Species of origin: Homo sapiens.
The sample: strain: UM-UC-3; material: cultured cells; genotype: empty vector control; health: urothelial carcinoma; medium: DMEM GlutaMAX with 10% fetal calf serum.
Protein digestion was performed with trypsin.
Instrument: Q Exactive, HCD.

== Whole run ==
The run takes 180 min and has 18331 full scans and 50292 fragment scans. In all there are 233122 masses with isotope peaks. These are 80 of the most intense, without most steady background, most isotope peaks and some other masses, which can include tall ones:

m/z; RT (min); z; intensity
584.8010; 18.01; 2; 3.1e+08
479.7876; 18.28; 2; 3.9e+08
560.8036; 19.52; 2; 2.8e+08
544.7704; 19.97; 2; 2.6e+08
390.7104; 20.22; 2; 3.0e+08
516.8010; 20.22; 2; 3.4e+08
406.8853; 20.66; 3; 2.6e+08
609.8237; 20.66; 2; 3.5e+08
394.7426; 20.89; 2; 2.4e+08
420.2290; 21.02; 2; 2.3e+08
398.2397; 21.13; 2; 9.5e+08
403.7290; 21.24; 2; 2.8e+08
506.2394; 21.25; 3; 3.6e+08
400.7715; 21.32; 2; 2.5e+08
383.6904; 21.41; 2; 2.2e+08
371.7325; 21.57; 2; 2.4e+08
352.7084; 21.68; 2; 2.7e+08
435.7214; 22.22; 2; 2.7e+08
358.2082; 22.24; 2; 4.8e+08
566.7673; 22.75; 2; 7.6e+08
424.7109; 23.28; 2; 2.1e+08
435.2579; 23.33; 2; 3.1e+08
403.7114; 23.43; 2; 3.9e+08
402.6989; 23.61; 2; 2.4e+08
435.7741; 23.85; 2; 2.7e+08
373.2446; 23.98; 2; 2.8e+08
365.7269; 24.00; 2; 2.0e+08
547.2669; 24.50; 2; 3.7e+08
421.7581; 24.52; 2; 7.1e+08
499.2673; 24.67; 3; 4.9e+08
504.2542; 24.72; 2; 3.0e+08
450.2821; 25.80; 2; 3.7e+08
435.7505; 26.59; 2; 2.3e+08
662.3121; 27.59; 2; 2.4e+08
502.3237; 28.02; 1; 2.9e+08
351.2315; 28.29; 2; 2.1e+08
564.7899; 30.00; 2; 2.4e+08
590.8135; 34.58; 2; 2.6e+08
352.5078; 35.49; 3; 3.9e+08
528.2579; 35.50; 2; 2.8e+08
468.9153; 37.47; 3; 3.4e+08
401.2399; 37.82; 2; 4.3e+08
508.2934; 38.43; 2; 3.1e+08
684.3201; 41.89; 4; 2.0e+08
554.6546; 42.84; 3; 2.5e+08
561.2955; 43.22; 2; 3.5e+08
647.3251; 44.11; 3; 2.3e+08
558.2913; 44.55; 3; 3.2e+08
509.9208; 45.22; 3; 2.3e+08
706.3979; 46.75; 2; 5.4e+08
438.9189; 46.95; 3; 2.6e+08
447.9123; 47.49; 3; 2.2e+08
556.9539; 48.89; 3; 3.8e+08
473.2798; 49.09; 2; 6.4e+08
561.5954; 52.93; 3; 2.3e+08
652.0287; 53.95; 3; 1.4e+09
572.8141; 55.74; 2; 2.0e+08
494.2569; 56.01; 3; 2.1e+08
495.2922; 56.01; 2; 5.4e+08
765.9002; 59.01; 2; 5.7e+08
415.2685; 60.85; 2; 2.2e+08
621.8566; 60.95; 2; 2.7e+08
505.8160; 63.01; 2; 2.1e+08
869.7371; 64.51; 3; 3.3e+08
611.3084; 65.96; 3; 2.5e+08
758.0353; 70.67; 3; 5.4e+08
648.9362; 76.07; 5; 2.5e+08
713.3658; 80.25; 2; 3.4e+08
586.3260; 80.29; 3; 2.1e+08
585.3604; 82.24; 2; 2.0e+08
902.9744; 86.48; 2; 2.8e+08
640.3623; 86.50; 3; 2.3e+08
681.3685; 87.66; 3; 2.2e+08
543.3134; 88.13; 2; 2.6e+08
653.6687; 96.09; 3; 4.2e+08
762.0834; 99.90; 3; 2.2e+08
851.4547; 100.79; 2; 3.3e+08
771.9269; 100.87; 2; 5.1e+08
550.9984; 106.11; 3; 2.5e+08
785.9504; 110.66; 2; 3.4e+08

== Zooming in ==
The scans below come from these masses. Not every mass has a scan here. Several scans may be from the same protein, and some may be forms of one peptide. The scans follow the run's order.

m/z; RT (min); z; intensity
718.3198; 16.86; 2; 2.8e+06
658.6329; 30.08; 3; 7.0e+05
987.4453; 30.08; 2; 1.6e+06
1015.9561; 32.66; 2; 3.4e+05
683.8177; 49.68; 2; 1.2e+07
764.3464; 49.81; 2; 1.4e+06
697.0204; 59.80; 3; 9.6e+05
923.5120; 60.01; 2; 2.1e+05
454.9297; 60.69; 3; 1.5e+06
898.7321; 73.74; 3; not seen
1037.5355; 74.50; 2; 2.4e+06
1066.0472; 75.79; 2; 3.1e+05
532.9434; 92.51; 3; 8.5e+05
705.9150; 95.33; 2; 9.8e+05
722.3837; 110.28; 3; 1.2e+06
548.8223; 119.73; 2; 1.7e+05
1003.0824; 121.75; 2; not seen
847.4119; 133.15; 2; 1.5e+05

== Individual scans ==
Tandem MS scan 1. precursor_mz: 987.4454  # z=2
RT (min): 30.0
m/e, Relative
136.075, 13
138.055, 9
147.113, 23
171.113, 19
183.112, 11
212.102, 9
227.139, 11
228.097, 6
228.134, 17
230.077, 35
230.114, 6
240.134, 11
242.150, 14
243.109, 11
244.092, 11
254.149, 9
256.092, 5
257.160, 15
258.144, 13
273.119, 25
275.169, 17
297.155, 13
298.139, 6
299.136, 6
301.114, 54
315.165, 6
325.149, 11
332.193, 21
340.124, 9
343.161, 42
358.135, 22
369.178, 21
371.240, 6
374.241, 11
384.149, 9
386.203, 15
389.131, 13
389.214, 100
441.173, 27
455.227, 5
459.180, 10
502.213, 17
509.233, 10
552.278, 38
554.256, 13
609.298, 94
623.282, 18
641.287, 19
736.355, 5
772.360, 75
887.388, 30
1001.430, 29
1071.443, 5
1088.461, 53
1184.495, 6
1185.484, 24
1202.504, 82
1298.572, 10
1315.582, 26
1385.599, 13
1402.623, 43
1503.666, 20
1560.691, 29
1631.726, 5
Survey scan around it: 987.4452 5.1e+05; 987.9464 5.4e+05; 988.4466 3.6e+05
Peak annotations:
  136.075 imm(Y)
  147.113 y1
  171.113 b2
  212.102 internal AGT-H2O
  228.134 b3
  230.077 internal ND
  230.114 internal AGT
  243.109 internal GGQ
  244.092 internal GDA
  257.160 y2-H2O
  258.144 y2-NH3
  275.169 y2
  301.114 internal GGDA
  315.165 y3-NH3
  325.149 b4-H2O
  332.193 y3
  343.161 b4
  389.214 y4
  441.173 internal YGYG
  552.278 y5
  554.256 b7-H2O
  609.298 y6
  641.287 b8-H2O
  772.360 y7
  887.388 y8
  1001.430 y9
  1071.443 y10-NH3
  1088.461 y10
  1298.572 y12-NH3
  1315.582 y12
  1385.599 y13-NH3
  1402.623 y13
  1503.666 y14
  1560.691 y15
  1631.726 y16
Putative peptide: IGGDAGTSLNSNDYGYGGQK, probability 0.99

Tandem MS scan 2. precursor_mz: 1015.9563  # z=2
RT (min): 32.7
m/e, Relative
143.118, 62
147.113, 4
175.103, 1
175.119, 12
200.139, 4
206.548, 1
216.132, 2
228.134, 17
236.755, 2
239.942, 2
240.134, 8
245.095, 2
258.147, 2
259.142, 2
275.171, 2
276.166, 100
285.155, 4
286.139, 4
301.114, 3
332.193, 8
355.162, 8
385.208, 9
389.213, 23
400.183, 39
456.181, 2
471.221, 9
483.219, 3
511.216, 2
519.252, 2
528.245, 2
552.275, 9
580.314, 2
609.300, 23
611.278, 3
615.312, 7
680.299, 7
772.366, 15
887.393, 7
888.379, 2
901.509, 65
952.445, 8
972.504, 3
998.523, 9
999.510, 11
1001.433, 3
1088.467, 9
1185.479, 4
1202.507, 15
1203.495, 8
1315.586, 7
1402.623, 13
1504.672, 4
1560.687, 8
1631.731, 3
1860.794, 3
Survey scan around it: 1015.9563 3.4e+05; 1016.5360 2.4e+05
Relative to scan 1, the neutral mass is about 57.02 Da heavier. Recurring here: scan 1's y7, y8, y9, y10, y12, y13, y15 and y16. Moved by the same mass: that scan's b2 to 228.134, b3 to 285.155, b4 to 400.183.
Peak annotations:
  143.118 a1
  147.113 y1
  200.139 a2
  228.134 b2
  258.147 y2-NH3
  275.171 y2
  285.155 b3
  301.114 internal GGDA
  332.193 y3
  389.213 y4
  400.183 b4
  471.221 b5
  528.245 b6
  552.275 y5
  609.300 y6
  611.278 b7-H2O
  772.366 y7
  887.393 y8
  1001.433 y9
  1088.467 y10
  1185.479 y11-NH3
  1202.507 y11
  1315.586 y12
  1402.623 y13
  1560.687 y15
  1631.731 y16
  1860.794 y19
Putative peptide: [Carbamidomethyl]-IGGDAGTSLNSNDYGYGGQK, probability 0.85 / something unlisted, probability 0.15

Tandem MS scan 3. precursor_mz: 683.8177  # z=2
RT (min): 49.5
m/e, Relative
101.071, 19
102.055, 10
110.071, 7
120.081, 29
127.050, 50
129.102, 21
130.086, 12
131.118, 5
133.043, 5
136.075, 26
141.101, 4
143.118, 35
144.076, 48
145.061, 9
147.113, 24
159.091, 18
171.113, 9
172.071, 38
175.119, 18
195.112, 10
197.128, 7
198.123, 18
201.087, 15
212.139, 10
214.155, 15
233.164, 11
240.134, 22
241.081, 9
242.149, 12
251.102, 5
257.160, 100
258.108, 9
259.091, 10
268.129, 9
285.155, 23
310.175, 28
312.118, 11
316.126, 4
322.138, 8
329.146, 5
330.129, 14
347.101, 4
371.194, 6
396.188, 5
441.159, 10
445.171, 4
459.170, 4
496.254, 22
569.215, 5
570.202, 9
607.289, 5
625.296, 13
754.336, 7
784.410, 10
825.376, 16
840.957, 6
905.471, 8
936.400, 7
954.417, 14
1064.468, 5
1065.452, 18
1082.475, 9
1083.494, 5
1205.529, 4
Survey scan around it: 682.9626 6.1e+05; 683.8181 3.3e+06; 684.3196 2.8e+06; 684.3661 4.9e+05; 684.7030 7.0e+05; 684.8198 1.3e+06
Peak annotations:
  101.071 imm(Q)
  102.055 imm(E)
  129.102 y1-H2O
  130.086 y1-NH3
  136.075 imm(Y)
  144.076 a1
  147.113 y1
  159.091 imm(W)
  172.071 b1
  201.087 internal EA
  214.155 internal LQ-CO
  241.081 internal EE-H2O
  242.149 internal LQ
  257.160 a2
  258.108 internal QE
  259.091 internal EE
  268.129 b2-NH3
  285.155 b2
  310.175 y2
  312.118 internal EAE-H2O
  316.126 internal EW
  329.146 internal QEA
  330.129 internal EAE
  371.194 internal LQE
  396.188 b3-NH3
  445.171 internal EEW
  459.170 internal EAEE
  496.254 y3
  607.289 y4-H2O
  625.296 y4
  754.336 y5
  825.376 y6
  936.400 y7-H2O
  954.417 y7
  1064.468 y8-H2O
  1065.452 y8-NH3
  1082.475 y8
Putative peptide: [Carbamidomethyl]-NLQEAEEWYK, probability 0.85 / something unlisted, probability 0.15

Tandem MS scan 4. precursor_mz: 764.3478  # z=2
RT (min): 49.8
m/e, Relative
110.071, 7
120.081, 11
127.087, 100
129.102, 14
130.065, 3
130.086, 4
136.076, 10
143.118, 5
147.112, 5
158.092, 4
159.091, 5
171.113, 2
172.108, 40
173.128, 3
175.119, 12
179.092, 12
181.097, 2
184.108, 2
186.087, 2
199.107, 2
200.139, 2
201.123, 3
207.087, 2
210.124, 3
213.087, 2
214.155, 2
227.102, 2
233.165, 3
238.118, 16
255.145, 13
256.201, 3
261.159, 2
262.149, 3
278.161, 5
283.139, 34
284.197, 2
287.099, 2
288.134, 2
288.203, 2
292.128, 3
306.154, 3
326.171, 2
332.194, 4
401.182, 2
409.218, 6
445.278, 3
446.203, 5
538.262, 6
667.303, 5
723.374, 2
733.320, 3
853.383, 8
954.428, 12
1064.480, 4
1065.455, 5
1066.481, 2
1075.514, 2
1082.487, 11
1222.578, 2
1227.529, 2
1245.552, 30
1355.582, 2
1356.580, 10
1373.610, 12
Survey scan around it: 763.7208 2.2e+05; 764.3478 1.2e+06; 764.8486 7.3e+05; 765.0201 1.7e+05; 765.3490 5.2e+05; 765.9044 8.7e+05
Peak annotations:
  120.081 imm(F)
  127.087 a1
  136.076 imm(Y)
  158.092 y1-NH3
  159.091 imm(W)
  175.119 y1
  255.145 a2
  262.149 y2
  283.139 b2
  288.134 internal TW
  292.128 internal QY
  409.218 y3
  446.203 b3
  538.262 y4
  667.303 y5
  853.383 y6
  954.428 y7
  1064.480 y8-H2O
  1065.455 y8-NH3
  1082.487 y8
  1245.552 y9
  1356.580 y10-NH3
  1373.610 y10
Putative peptide: [Carbamidomethyl]-PQYQTWEEFSR, probability 0.80 / something unlisted, probability 0.20

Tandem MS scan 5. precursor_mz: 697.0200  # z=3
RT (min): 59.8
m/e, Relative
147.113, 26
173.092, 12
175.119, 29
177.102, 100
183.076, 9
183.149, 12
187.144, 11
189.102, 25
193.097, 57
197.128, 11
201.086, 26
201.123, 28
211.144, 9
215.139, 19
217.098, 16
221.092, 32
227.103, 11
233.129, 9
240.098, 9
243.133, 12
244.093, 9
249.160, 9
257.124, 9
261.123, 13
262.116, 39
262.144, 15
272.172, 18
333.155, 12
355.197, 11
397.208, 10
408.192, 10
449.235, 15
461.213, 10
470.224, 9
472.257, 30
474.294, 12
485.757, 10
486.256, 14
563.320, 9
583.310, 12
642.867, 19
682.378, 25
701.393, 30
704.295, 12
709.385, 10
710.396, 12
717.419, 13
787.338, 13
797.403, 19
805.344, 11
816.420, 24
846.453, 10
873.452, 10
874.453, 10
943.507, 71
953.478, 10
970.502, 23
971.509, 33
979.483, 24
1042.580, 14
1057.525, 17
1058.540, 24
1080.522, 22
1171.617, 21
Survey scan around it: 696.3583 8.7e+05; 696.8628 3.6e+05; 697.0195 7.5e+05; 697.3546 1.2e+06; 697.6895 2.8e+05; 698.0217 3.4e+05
Peak annotations:
  147.113 y1
  177.102 a1
  257.124 internal GAQ
  262.116 b2
  262.144 y2
  333.155 b3
  355.197 internal PEK
  461.213 b4
  470.224 internal PEKD
  472.257 y8++
  474.294 y4
  486.256 internal EKDL
  583.310 internal PEKDL
  682.378 internal PEKDLV
  704.295 b6
  717.419 y6
  787.338 b7-H2O
  805.344 b7
  846.453 y7
  943.507 y8
  1042.580 y9
  1171.617 y10
Putative peptide: [Carbamidomethyl]-FGAQQDTIEVPEKDLVDK, probability 0.75 / something unlisted, probability 0.25

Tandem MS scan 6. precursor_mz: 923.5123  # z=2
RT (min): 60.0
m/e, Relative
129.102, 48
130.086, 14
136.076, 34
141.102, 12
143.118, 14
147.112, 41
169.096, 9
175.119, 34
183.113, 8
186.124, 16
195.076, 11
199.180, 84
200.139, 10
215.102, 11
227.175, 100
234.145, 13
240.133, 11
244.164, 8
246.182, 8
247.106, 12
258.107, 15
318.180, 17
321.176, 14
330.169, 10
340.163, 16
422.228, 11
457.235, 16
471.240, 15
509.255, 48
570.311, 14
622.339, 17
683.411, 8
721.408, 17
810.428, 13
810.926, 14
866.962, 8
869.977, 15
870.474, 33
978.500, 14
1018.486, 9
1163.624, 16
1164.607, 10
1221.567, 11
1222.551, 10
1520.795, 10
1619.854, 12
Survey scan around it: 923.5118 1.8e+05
Peak annotations:
  129.102 y1-H2O
  130.086 y1-NH3
  147.112 y1
  199.180 a2
  215.102 internal VD
  227.175 b2
  234.145 y2
  258.107 internal QE
  321.176 y3
  422.228 y4
  509.255 y5
  570.311 b5
  622.339 y6
  721.408 y7
  810.428 y14++
  810.926 y14++ iso1
  866.962 y15++
  978.500 y9
  1163.624 y10
  1619.854 y14
Putative peptide: IIVDELK[Carbamidomethyl]QEVISTSSK, probability 0.70 / something unlisted, probability 0.30

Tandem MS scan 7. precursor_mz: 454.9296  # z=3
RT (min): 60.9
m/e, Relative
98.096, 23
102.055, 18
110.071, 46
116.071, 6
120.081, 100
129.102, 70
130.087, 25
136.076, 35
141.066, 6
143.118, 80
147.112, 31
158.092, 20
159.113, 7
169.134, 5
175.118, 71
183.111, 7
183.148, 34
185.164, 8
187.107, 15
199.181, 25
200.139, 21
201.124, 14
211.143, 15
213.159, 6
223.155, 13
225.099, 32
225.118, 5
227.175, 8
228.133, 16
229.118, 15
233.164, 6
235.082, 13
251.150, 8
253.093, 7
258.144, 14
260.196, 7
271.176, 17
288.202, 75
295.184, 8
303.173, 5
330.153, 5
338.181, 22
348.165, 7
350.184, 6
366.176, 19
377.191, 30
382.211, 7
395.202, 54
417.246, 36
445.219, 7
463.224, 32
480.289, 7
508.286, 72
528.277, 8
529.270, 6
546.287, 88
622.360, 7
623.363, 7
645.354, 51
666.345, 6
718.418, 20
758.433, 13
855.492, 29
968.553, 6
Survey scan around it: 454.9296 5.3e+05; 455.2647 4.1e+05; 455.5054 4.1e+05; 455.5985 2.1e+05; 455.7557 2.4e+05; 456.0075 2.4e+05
Peak annotations:
  102.055 imm(E)
  110.071 imm(H)
  143.118 a1
  158.092 y1-NH3
  175.118 y1
  183.148 internal LP-CO
  185.164 internal LV-CO
  201.124 internal VE-CO
  211.143 internal LP
  213.159 internal LV
  223.155 internal HL-CO
  225.099 internal SH
  229.118 internal VE
  251.150 internal HL
  258.144 b2
  271.176 y2-NH3
  288.202 y2
  303.173 b5++
  338.181 internal SHL
  377.191 b3-H2O
  395.202 b3
  417.246 y3
  480.289 a4
  508.286 b4
  528.277 y4-H2O
  546.287 y4
  645.354 y5
  718.418 b6
  758.433 y6
  855.492 y7
Putative peptide: [Carbamidomethyl]-ISHLPLVEELR, probability 0.60 / ISH[Carbamidomethyl]LPLVEELR, probability 0.10 / something unlisted, probability 0.30

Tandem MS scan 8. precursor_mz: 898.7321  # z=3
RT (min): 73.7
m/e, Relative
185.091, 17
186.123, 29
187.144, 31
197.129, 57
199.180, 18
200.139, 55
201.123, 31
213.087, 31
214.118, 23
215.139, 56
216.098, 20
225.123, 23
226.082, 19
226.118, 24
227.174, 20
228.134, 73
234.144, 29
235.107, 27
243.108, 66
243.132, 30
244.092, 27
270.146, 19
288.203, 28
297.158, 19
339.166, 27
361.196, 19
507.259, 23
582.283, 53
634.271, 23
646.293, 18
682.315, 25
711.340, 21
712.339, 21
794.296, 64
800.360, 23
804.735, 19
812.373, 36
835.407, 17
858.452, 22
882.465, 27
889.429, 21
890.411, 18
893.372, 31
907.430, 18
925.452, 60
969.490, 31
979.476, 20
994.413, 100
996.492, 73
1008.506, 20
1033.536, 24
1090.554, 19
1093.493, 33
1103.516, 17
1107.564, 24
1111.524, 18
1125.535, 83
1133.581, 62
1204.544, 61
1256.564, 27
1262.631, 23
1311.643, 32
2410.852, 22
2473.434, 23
Peak annotations:
  200.139 a2
  228.134 b2
  634.271 y5
  794.296 y6
  858.452 b7
  893.372 y7
  994.413 y8
  1093.493 y9
  1204.544 b10
  1256.564 y10
Putative peptide: NIVQQQFC[Carbamidomethyl]GEYAYVTVC[Carbamidomethyl]NQC[Carbamidomethyl]GR, probability 0.90

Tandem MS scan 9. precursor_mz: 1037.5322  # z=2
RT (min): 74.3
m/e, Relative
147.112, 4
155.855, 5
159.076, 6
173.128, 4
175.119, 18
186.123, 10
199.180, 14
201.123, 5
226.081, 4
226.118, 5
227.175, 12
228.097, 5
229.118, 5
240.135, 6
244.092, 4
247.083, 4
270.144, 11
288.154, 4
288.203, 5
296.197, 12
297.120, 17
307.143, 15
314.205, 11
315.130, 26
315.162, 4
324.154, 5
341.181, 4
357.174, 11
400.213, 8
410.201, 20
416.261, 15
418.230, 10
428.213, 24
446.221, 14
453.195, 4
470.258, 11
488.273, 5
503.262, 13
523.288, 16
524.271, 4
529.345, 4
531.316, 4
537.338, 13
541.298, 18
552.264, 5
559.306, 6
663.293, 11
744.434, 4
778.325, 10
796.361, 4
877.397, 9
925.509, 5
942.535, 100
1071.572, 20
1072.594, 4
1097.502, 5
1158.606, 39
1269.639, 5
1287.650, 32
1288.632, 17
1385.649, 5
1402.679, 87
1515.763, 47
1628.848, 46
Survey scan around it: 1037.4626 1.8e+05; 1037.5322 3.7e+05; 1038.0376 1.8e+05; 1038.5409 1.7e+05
Peak annotations:
  159.076 b2
  173.128 internal SI-CO
  175.119 y1
  199.180 internal IL-CO
  201.123 internal SI
  227.175 internal IL
  228.097 b3-H2O
  229.118 internal ID
  270.144 internal SSI-H2O
  288.154 internal SSI
  288.203 y2
  296.197 internal SIL-H2O
  314.205 internal SIL
  315.130 b4-H2O
  416.261 y3
  418.230 a5
  428.213 b5-H2O
  446.221 b5
  529.345 y4
  531.316 a6
  541.298 b6-H2O
  559.306 b6
  744.434 y6
  925.509 y8-NH3
  942.535 y8
  1071.572 y9
  1158.606 y10
  1269.639 y11-H2O
  1287.650 y11
  1385.649 y12-NH3
  1402.679 y12
  1515.763 y13
  1628.848 y14
Putative peptide: ASSSILIDESEPTTNIQIR, probability 0.99

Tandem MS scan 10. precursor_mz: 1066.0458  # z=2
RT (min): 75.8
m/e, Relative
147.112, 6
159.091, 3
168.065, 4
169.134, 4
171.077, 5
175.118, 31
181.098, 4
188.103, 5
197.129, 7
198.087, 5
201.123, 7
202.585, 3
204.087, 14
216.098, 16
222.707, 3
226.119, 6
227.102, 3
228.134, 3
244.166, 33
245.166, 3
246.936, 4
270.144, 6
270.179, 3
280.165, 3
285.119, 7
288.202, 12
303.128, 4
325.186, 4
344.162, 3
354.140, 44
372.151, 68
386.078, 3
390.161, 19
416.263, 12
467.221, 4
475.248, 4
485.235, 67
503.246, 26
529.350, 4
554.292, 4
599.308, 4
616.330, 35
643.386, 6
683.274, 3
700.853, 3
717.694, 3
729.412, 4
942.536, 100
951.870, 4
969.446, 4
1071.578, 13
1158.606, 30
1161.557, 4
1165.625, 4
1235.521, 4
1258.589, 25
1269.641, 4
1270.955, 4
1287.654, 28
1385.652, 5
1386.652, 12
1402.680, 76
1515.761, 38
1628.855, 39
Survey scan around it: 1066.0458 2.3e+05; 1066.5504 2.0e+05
Compared with scan 9, this peptide measures about 57.03 Da heavier. Recurring here: scan 9's y4, y8, y9, y10, y11, y12, y13 and y14. Moved by the same mass: scan 9's b2 to 216.098, b5 to 503.246, b6 to 616.330.
Peak annotations:
  175.118 y1
  188.103 a2
  198.087 b2-H2O
  201.123 internal SI
  216.098 b2
  227.102 internal EP
  228.134 internal NI
  285.119 b3-H2O
  288.202 y2
  303.128 b3
  372.151 b4-H2O
  390.161 b4
  416.263 y3
  475.248 a5
  485.235 b5-H2O
  503.246 b5
  529.350 y4
  616.330 b6
  643.386 y5
  729.412 b7
  942.536 y8
  1071.578 y9
  1158.606 y10
  1269.641 y11-H2O
  1287.654 y11
  1385.652 y12-NH3
  1402.680 y12
  1515.761 y13
  1628.855 y14
Putative peptide: [Carbamidomethyl]-ASSSILIDESEPTTNIQIR, probability 0.70 / something unlisted, probability 0.30

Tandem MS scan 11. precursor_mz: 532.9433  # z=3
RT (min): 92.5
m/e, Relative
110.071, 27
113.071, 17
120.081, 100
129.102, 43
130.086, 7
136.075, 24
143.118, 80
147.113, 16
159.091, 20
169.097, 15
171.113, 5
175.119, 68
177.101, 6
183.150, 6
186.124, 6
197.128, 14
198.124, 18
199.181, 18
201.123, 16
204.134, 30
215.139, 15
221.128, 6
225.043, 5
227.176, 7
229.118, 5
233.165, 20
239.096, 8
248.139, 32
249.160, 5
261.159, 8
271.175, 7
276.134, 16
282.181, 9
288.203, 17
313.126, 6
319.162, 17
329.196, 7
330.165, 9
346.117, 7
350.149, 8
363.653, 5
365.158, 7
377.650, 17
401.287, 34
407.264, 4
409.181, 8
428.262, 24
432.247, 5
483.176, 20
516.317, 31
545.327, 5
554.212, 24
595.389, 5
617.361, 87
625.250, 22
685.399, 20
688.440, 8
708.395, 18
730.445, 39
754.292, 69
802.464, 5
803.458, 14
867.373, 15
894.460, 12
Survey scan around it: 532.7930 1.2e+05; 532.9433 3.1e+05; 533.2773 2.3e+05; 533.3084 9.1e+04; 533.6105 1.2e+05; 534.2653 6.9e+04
Peak annotations:
  110.071 imm(H)
  175.119 y1
  271.175 y2-NH3
  288.203 y2
  313.126 b5++
  330.165 internal ITD
  346.117 b2
  377.650 b6++
  401.287 y3
  409.181 internal HAAE
  483.176 b3
  516.317 y4
  554.212 b4
  617.361 y5
  625.250 b5
  730.445 y6
  754.292 b6
  867.373 b7
Putative peptide: [Carbamidomethyl]-C[Carbamidomethyl]QHAAEIITDLLR, probability 0.70 / something unlisted, probability 0.30

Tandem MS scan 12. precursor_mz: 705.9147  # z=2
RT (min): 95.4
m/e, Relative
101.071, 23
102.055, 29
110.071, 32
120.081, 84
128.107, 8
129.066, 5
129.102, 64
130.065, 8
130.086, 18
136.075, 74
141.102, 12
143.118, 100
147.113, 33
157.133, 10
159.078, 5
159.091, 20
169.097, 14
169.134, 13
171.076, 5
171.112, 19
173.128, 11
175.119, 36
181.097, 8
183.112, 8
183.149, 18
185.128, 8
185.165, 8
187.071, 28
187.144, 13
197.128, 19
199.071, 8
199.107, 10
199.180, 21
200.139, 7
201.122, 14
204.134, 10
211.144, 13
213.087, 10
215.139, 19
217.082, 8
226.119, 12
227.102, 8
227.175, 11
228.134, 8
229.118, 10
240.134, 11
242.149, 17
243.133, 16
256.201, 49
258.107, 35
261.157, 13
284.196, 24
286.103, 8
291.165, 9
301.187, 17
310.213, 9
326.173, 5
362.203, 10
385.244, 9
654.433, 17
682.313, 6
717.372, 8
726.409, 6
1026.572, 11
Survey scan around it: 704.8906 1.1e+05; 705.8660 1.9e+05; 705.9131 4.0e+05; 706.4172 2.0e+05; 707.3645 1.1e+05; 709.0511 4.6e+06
Peak annotations:
  129.102 y1-H2O
  130.086 y1-NH3
  143.118 a1
  147.113 y1
  171.112 b1
  204.134 y2
  256.201 a2
  284.196 b2
  301.187 y3
  310.213 internal PLV
  385.244 b3
  717.372 y7
  1026.572 y10
Putative peptide: [Carbamidomethyl]-ILTPLVSLDTPGK, probability 0.90

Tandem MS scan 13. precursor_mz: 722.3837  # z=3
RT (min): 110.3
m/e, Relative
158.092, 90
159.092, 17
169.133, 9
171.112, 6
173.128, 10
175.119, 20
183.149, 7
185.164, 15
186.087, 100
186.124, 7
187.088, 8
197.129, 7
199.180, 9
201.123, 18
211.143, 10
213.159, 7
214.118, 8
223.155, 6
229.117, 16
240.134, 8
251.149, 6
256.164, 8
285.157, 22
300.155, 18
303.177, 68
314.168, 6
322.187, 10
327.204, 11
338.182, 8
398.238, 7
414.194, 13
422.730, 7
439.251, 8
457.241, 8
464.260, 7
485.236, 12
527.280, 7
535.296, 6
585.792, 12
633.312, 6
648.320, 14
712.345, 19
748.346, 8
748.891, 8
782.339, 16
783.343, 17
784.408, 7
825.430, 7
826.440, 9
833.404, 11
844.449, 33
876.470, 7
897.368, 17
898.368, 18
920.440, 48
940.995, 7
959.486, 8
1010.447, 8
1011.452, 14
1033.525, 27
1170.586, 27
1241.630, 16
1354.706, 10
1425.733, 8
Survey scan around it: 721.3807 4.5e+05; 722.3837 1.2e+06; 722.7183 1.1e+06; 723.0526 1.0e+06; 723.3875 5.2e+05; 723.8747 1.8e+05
Peak annotations:
  158.092 a2
  171.112 internal AV
  173.128 internal IS-CO
  175.119 y1
  186.087 b2
  187.088 b2 iso1
  201.123 internal IS
  214.118 internal AAA
  223.155 internal HI-CO
  229.117 internal VE
  251.149 internal HI
  256.164 internal ALA
  285.157 b3
  300.155 internal AVE
  303.177 y2
  314.168 internal EAL
  322.187 internal LAH
  327.204 internal ALAA
  338.182 internal HIS
  414.194 b4
  457.241 a5
  485.236 b5
  585.792 y11++
  748.891 y15++
  784.408 y16++
  833.404 y8
  876.470 y18++
  920.440 y9
  940.995 y19++
  1033.525 y10
  1170.586 y11
  1241.630 y12
  1354.706 y13
  1425.733 y14
Putative peptide: [Carbamidomethyl]-GAVEALAAALAHISGATSVDQR, probability 0.70 / something unlisted, probability 0.30

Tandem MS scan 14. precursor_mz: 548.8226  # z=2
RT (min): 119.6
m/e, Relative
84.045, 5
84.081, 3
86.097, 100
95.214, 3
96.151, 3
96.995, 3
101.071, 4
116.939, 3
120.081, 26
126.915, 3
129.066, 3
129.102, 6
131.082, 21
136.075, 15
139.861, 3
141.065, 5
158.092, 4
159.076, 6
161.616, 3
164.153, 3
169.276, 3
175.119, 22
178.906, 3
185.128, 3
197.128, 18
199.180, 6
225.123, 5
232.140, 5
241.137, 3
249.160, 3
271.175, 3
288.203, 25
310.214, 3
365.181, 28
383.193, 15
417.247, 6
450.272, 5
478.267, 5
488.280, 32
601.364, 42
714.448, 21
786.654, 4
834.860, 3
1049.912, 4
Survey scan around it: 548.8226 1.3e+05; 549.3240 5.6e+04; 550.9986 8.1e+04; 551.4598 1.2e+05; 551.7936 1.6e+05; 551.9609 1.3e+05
Peak annotations:
  84.045 a1
  86.097 imm(L/I)
  101.071 imm(Q)
  131.082 internal GT-CO
  141.065 internal GT-H2O
  158.092 y1-NH3
  159.076 internal GT
  175.119 y1
  185.128 internal LA
  197.128 a2
  225.123 b2
  271.175 y2-NH3
  288.203 y2
  365.181 b4-H2O
  383.193 b4
  417.247 y3
  478.267 b5-H2O
  488.280 y4
  601.364 y5
  714.448 y6
Putative peptide: [Gln->pyro-Glu]-QIGTLLAELR, probability 0.99

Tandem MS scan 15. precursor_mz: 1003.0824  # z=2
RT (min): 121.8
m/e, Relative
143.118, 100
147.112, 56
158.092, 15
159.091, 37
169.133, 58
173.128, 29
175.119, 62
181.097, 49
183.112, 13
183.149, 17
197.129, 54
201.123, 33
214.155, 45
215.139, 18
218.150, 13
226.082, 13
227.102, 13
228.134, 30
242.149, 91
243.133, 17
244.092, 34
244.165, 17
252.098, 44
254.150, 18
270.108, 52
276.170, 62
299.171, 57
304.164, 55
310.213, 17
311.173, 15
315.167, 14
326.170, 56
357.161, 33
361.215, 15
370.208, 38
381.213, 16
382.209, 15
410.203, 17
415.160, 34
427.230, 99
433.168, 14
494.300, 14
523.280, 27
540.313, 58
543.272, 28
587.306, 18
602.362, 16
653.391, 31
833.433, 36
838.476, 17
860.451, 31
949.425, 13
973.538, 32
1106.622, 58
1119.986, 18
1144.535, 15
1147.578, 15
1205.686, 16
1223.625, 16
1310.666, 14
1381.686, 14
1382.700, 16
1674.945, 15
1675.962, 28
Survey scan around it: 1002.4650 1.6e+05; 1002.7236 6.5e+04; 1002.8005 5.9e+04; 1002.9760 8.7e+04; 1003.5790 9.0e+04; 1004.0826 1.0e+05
Peak annotations:
  143.118 a1
  147.112 y1
  201.123 y2-NH3
  214.155 a2
  218.150 y2
  228.134 internal GGI
  242.149 b2
  299.171 b3
  304.164 internal FVG
  370.208 b4
  381.213 y3
  427.230 b5
  494.300 y4
  540.313 b6
  653.391 b7
  1106.622 y12
  1205.686 y13
Putative peptide: [Carbamidomethyl]-IAGAGLLFVGGGIGGTILYAK, probability 0.75 / something unlisted, probability 0.25

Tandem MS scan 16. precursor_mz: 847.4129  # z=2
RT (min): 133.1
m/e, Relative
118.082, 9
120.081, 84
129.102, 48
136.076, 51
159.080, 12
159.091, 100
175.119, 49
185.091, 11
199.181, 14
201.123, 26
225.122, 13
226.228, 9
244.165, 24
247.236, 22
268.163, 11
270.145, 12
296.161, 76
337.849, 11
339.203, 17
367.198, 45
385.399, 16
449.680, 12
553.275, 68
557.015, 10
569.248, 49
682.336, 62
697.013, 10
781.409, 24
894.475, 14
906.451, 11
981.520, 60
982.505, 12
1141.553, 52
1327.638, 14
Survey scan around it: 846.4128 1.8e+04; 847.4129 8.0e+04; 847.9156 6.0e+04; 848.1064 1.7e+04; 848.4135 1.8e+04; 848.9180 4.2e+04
Peak annotations:
  120.081 imm(F)
  159.091 imm(W)
  175.119 y1
  201.123 internal SL
  225.122 b2
  268.163 a3
  296.161 b3
  339.203 a4
  367.198 b4
  553.275 b5
  569.248 y4
  682.336 y5
  781.409 y6
  894.475 y7
  981.520 y8
  1141.553 y9
  1327.638 y10
Putative peptide: [Gln->pyro-Glu]-QLAAWC[Carbamidomethyl]SLVLSFC[Carbamidomethyl]R, probability 0.99

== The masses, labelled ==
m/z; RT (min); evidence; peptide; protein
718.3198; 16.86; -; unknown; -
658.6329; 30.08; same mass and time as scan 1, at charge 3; IGGDAGTSLNSNDYGYGGQK; FUBP1
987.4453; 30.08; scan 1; IGGDAGTSLNSNDYGYGGQK; FUBP1
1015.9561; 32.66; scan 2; [Carbamidomethyl]-IGGDAGTSLNSNDYGYGGQK; FUBP1
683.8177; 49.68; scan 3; [Carbamidomethyl]-NLQEAEEWYK; VIM (or a close relative)
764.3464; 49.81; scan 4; [Carbamidomethyl]-PQYQTWEEFSR (uncertain); SRP9, if the peptide is right
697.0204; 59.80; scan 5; [Carbamidomethyl]-FGAQQDTIEVPEKDLVDK (uncertain); MCM2, if the peptide is right
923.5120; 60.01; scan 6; IIVDELK[Carbamidomethyl]QEVISTSSK (uncertain); RACK1, if the peptide is right
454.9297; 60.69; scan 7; [Carbamidomethyl]-ISHLPLVEELR (uncertain); MCM2, if the peptide is right
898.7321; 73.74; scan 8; NIVQQQFC[Carbamidomethyl]GEYAYVTVC[Carbamidomethyl]NQC[Carbamidomethyl]GR; USP48
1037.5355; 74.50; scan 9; ASSSILIDESEPTTNIQIR; NSFL1C
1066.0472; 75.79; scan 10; [Carbamidomethyl]-ASSSILIDESEPTTNIQIR (uncertain); NSFL1C, if the peptide is right
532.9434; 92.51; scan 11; [Carbamidomethyl]-C[Carbamidomethyl]QHAAEIITDLLR (uncertain); FUBP1, if the peptide is right
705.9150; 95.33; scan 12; [Carbamidomethyl]-ILTPLVSLDTPGK; GLOD4
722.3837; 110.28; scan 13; [Carbamidomethyl]-GAVEALAAALAHISGATSVDQR (uncertain); DDX21, if the peptide is right
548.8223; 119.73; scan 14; [Gln->pyro-Glu]-QIGTLLAELR; HUWE1
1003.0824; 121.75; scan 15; [Carbamidomethyl]-IAGAGLLFVGGGIGGTILYAK (uncertain); IMMT, if the peptide is right
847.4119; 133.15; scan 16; [Gln->pyro-Glu]-QLAAWC[Carbamidomethyl]SLVLSFC[Carbamidomethyl]R; VPS25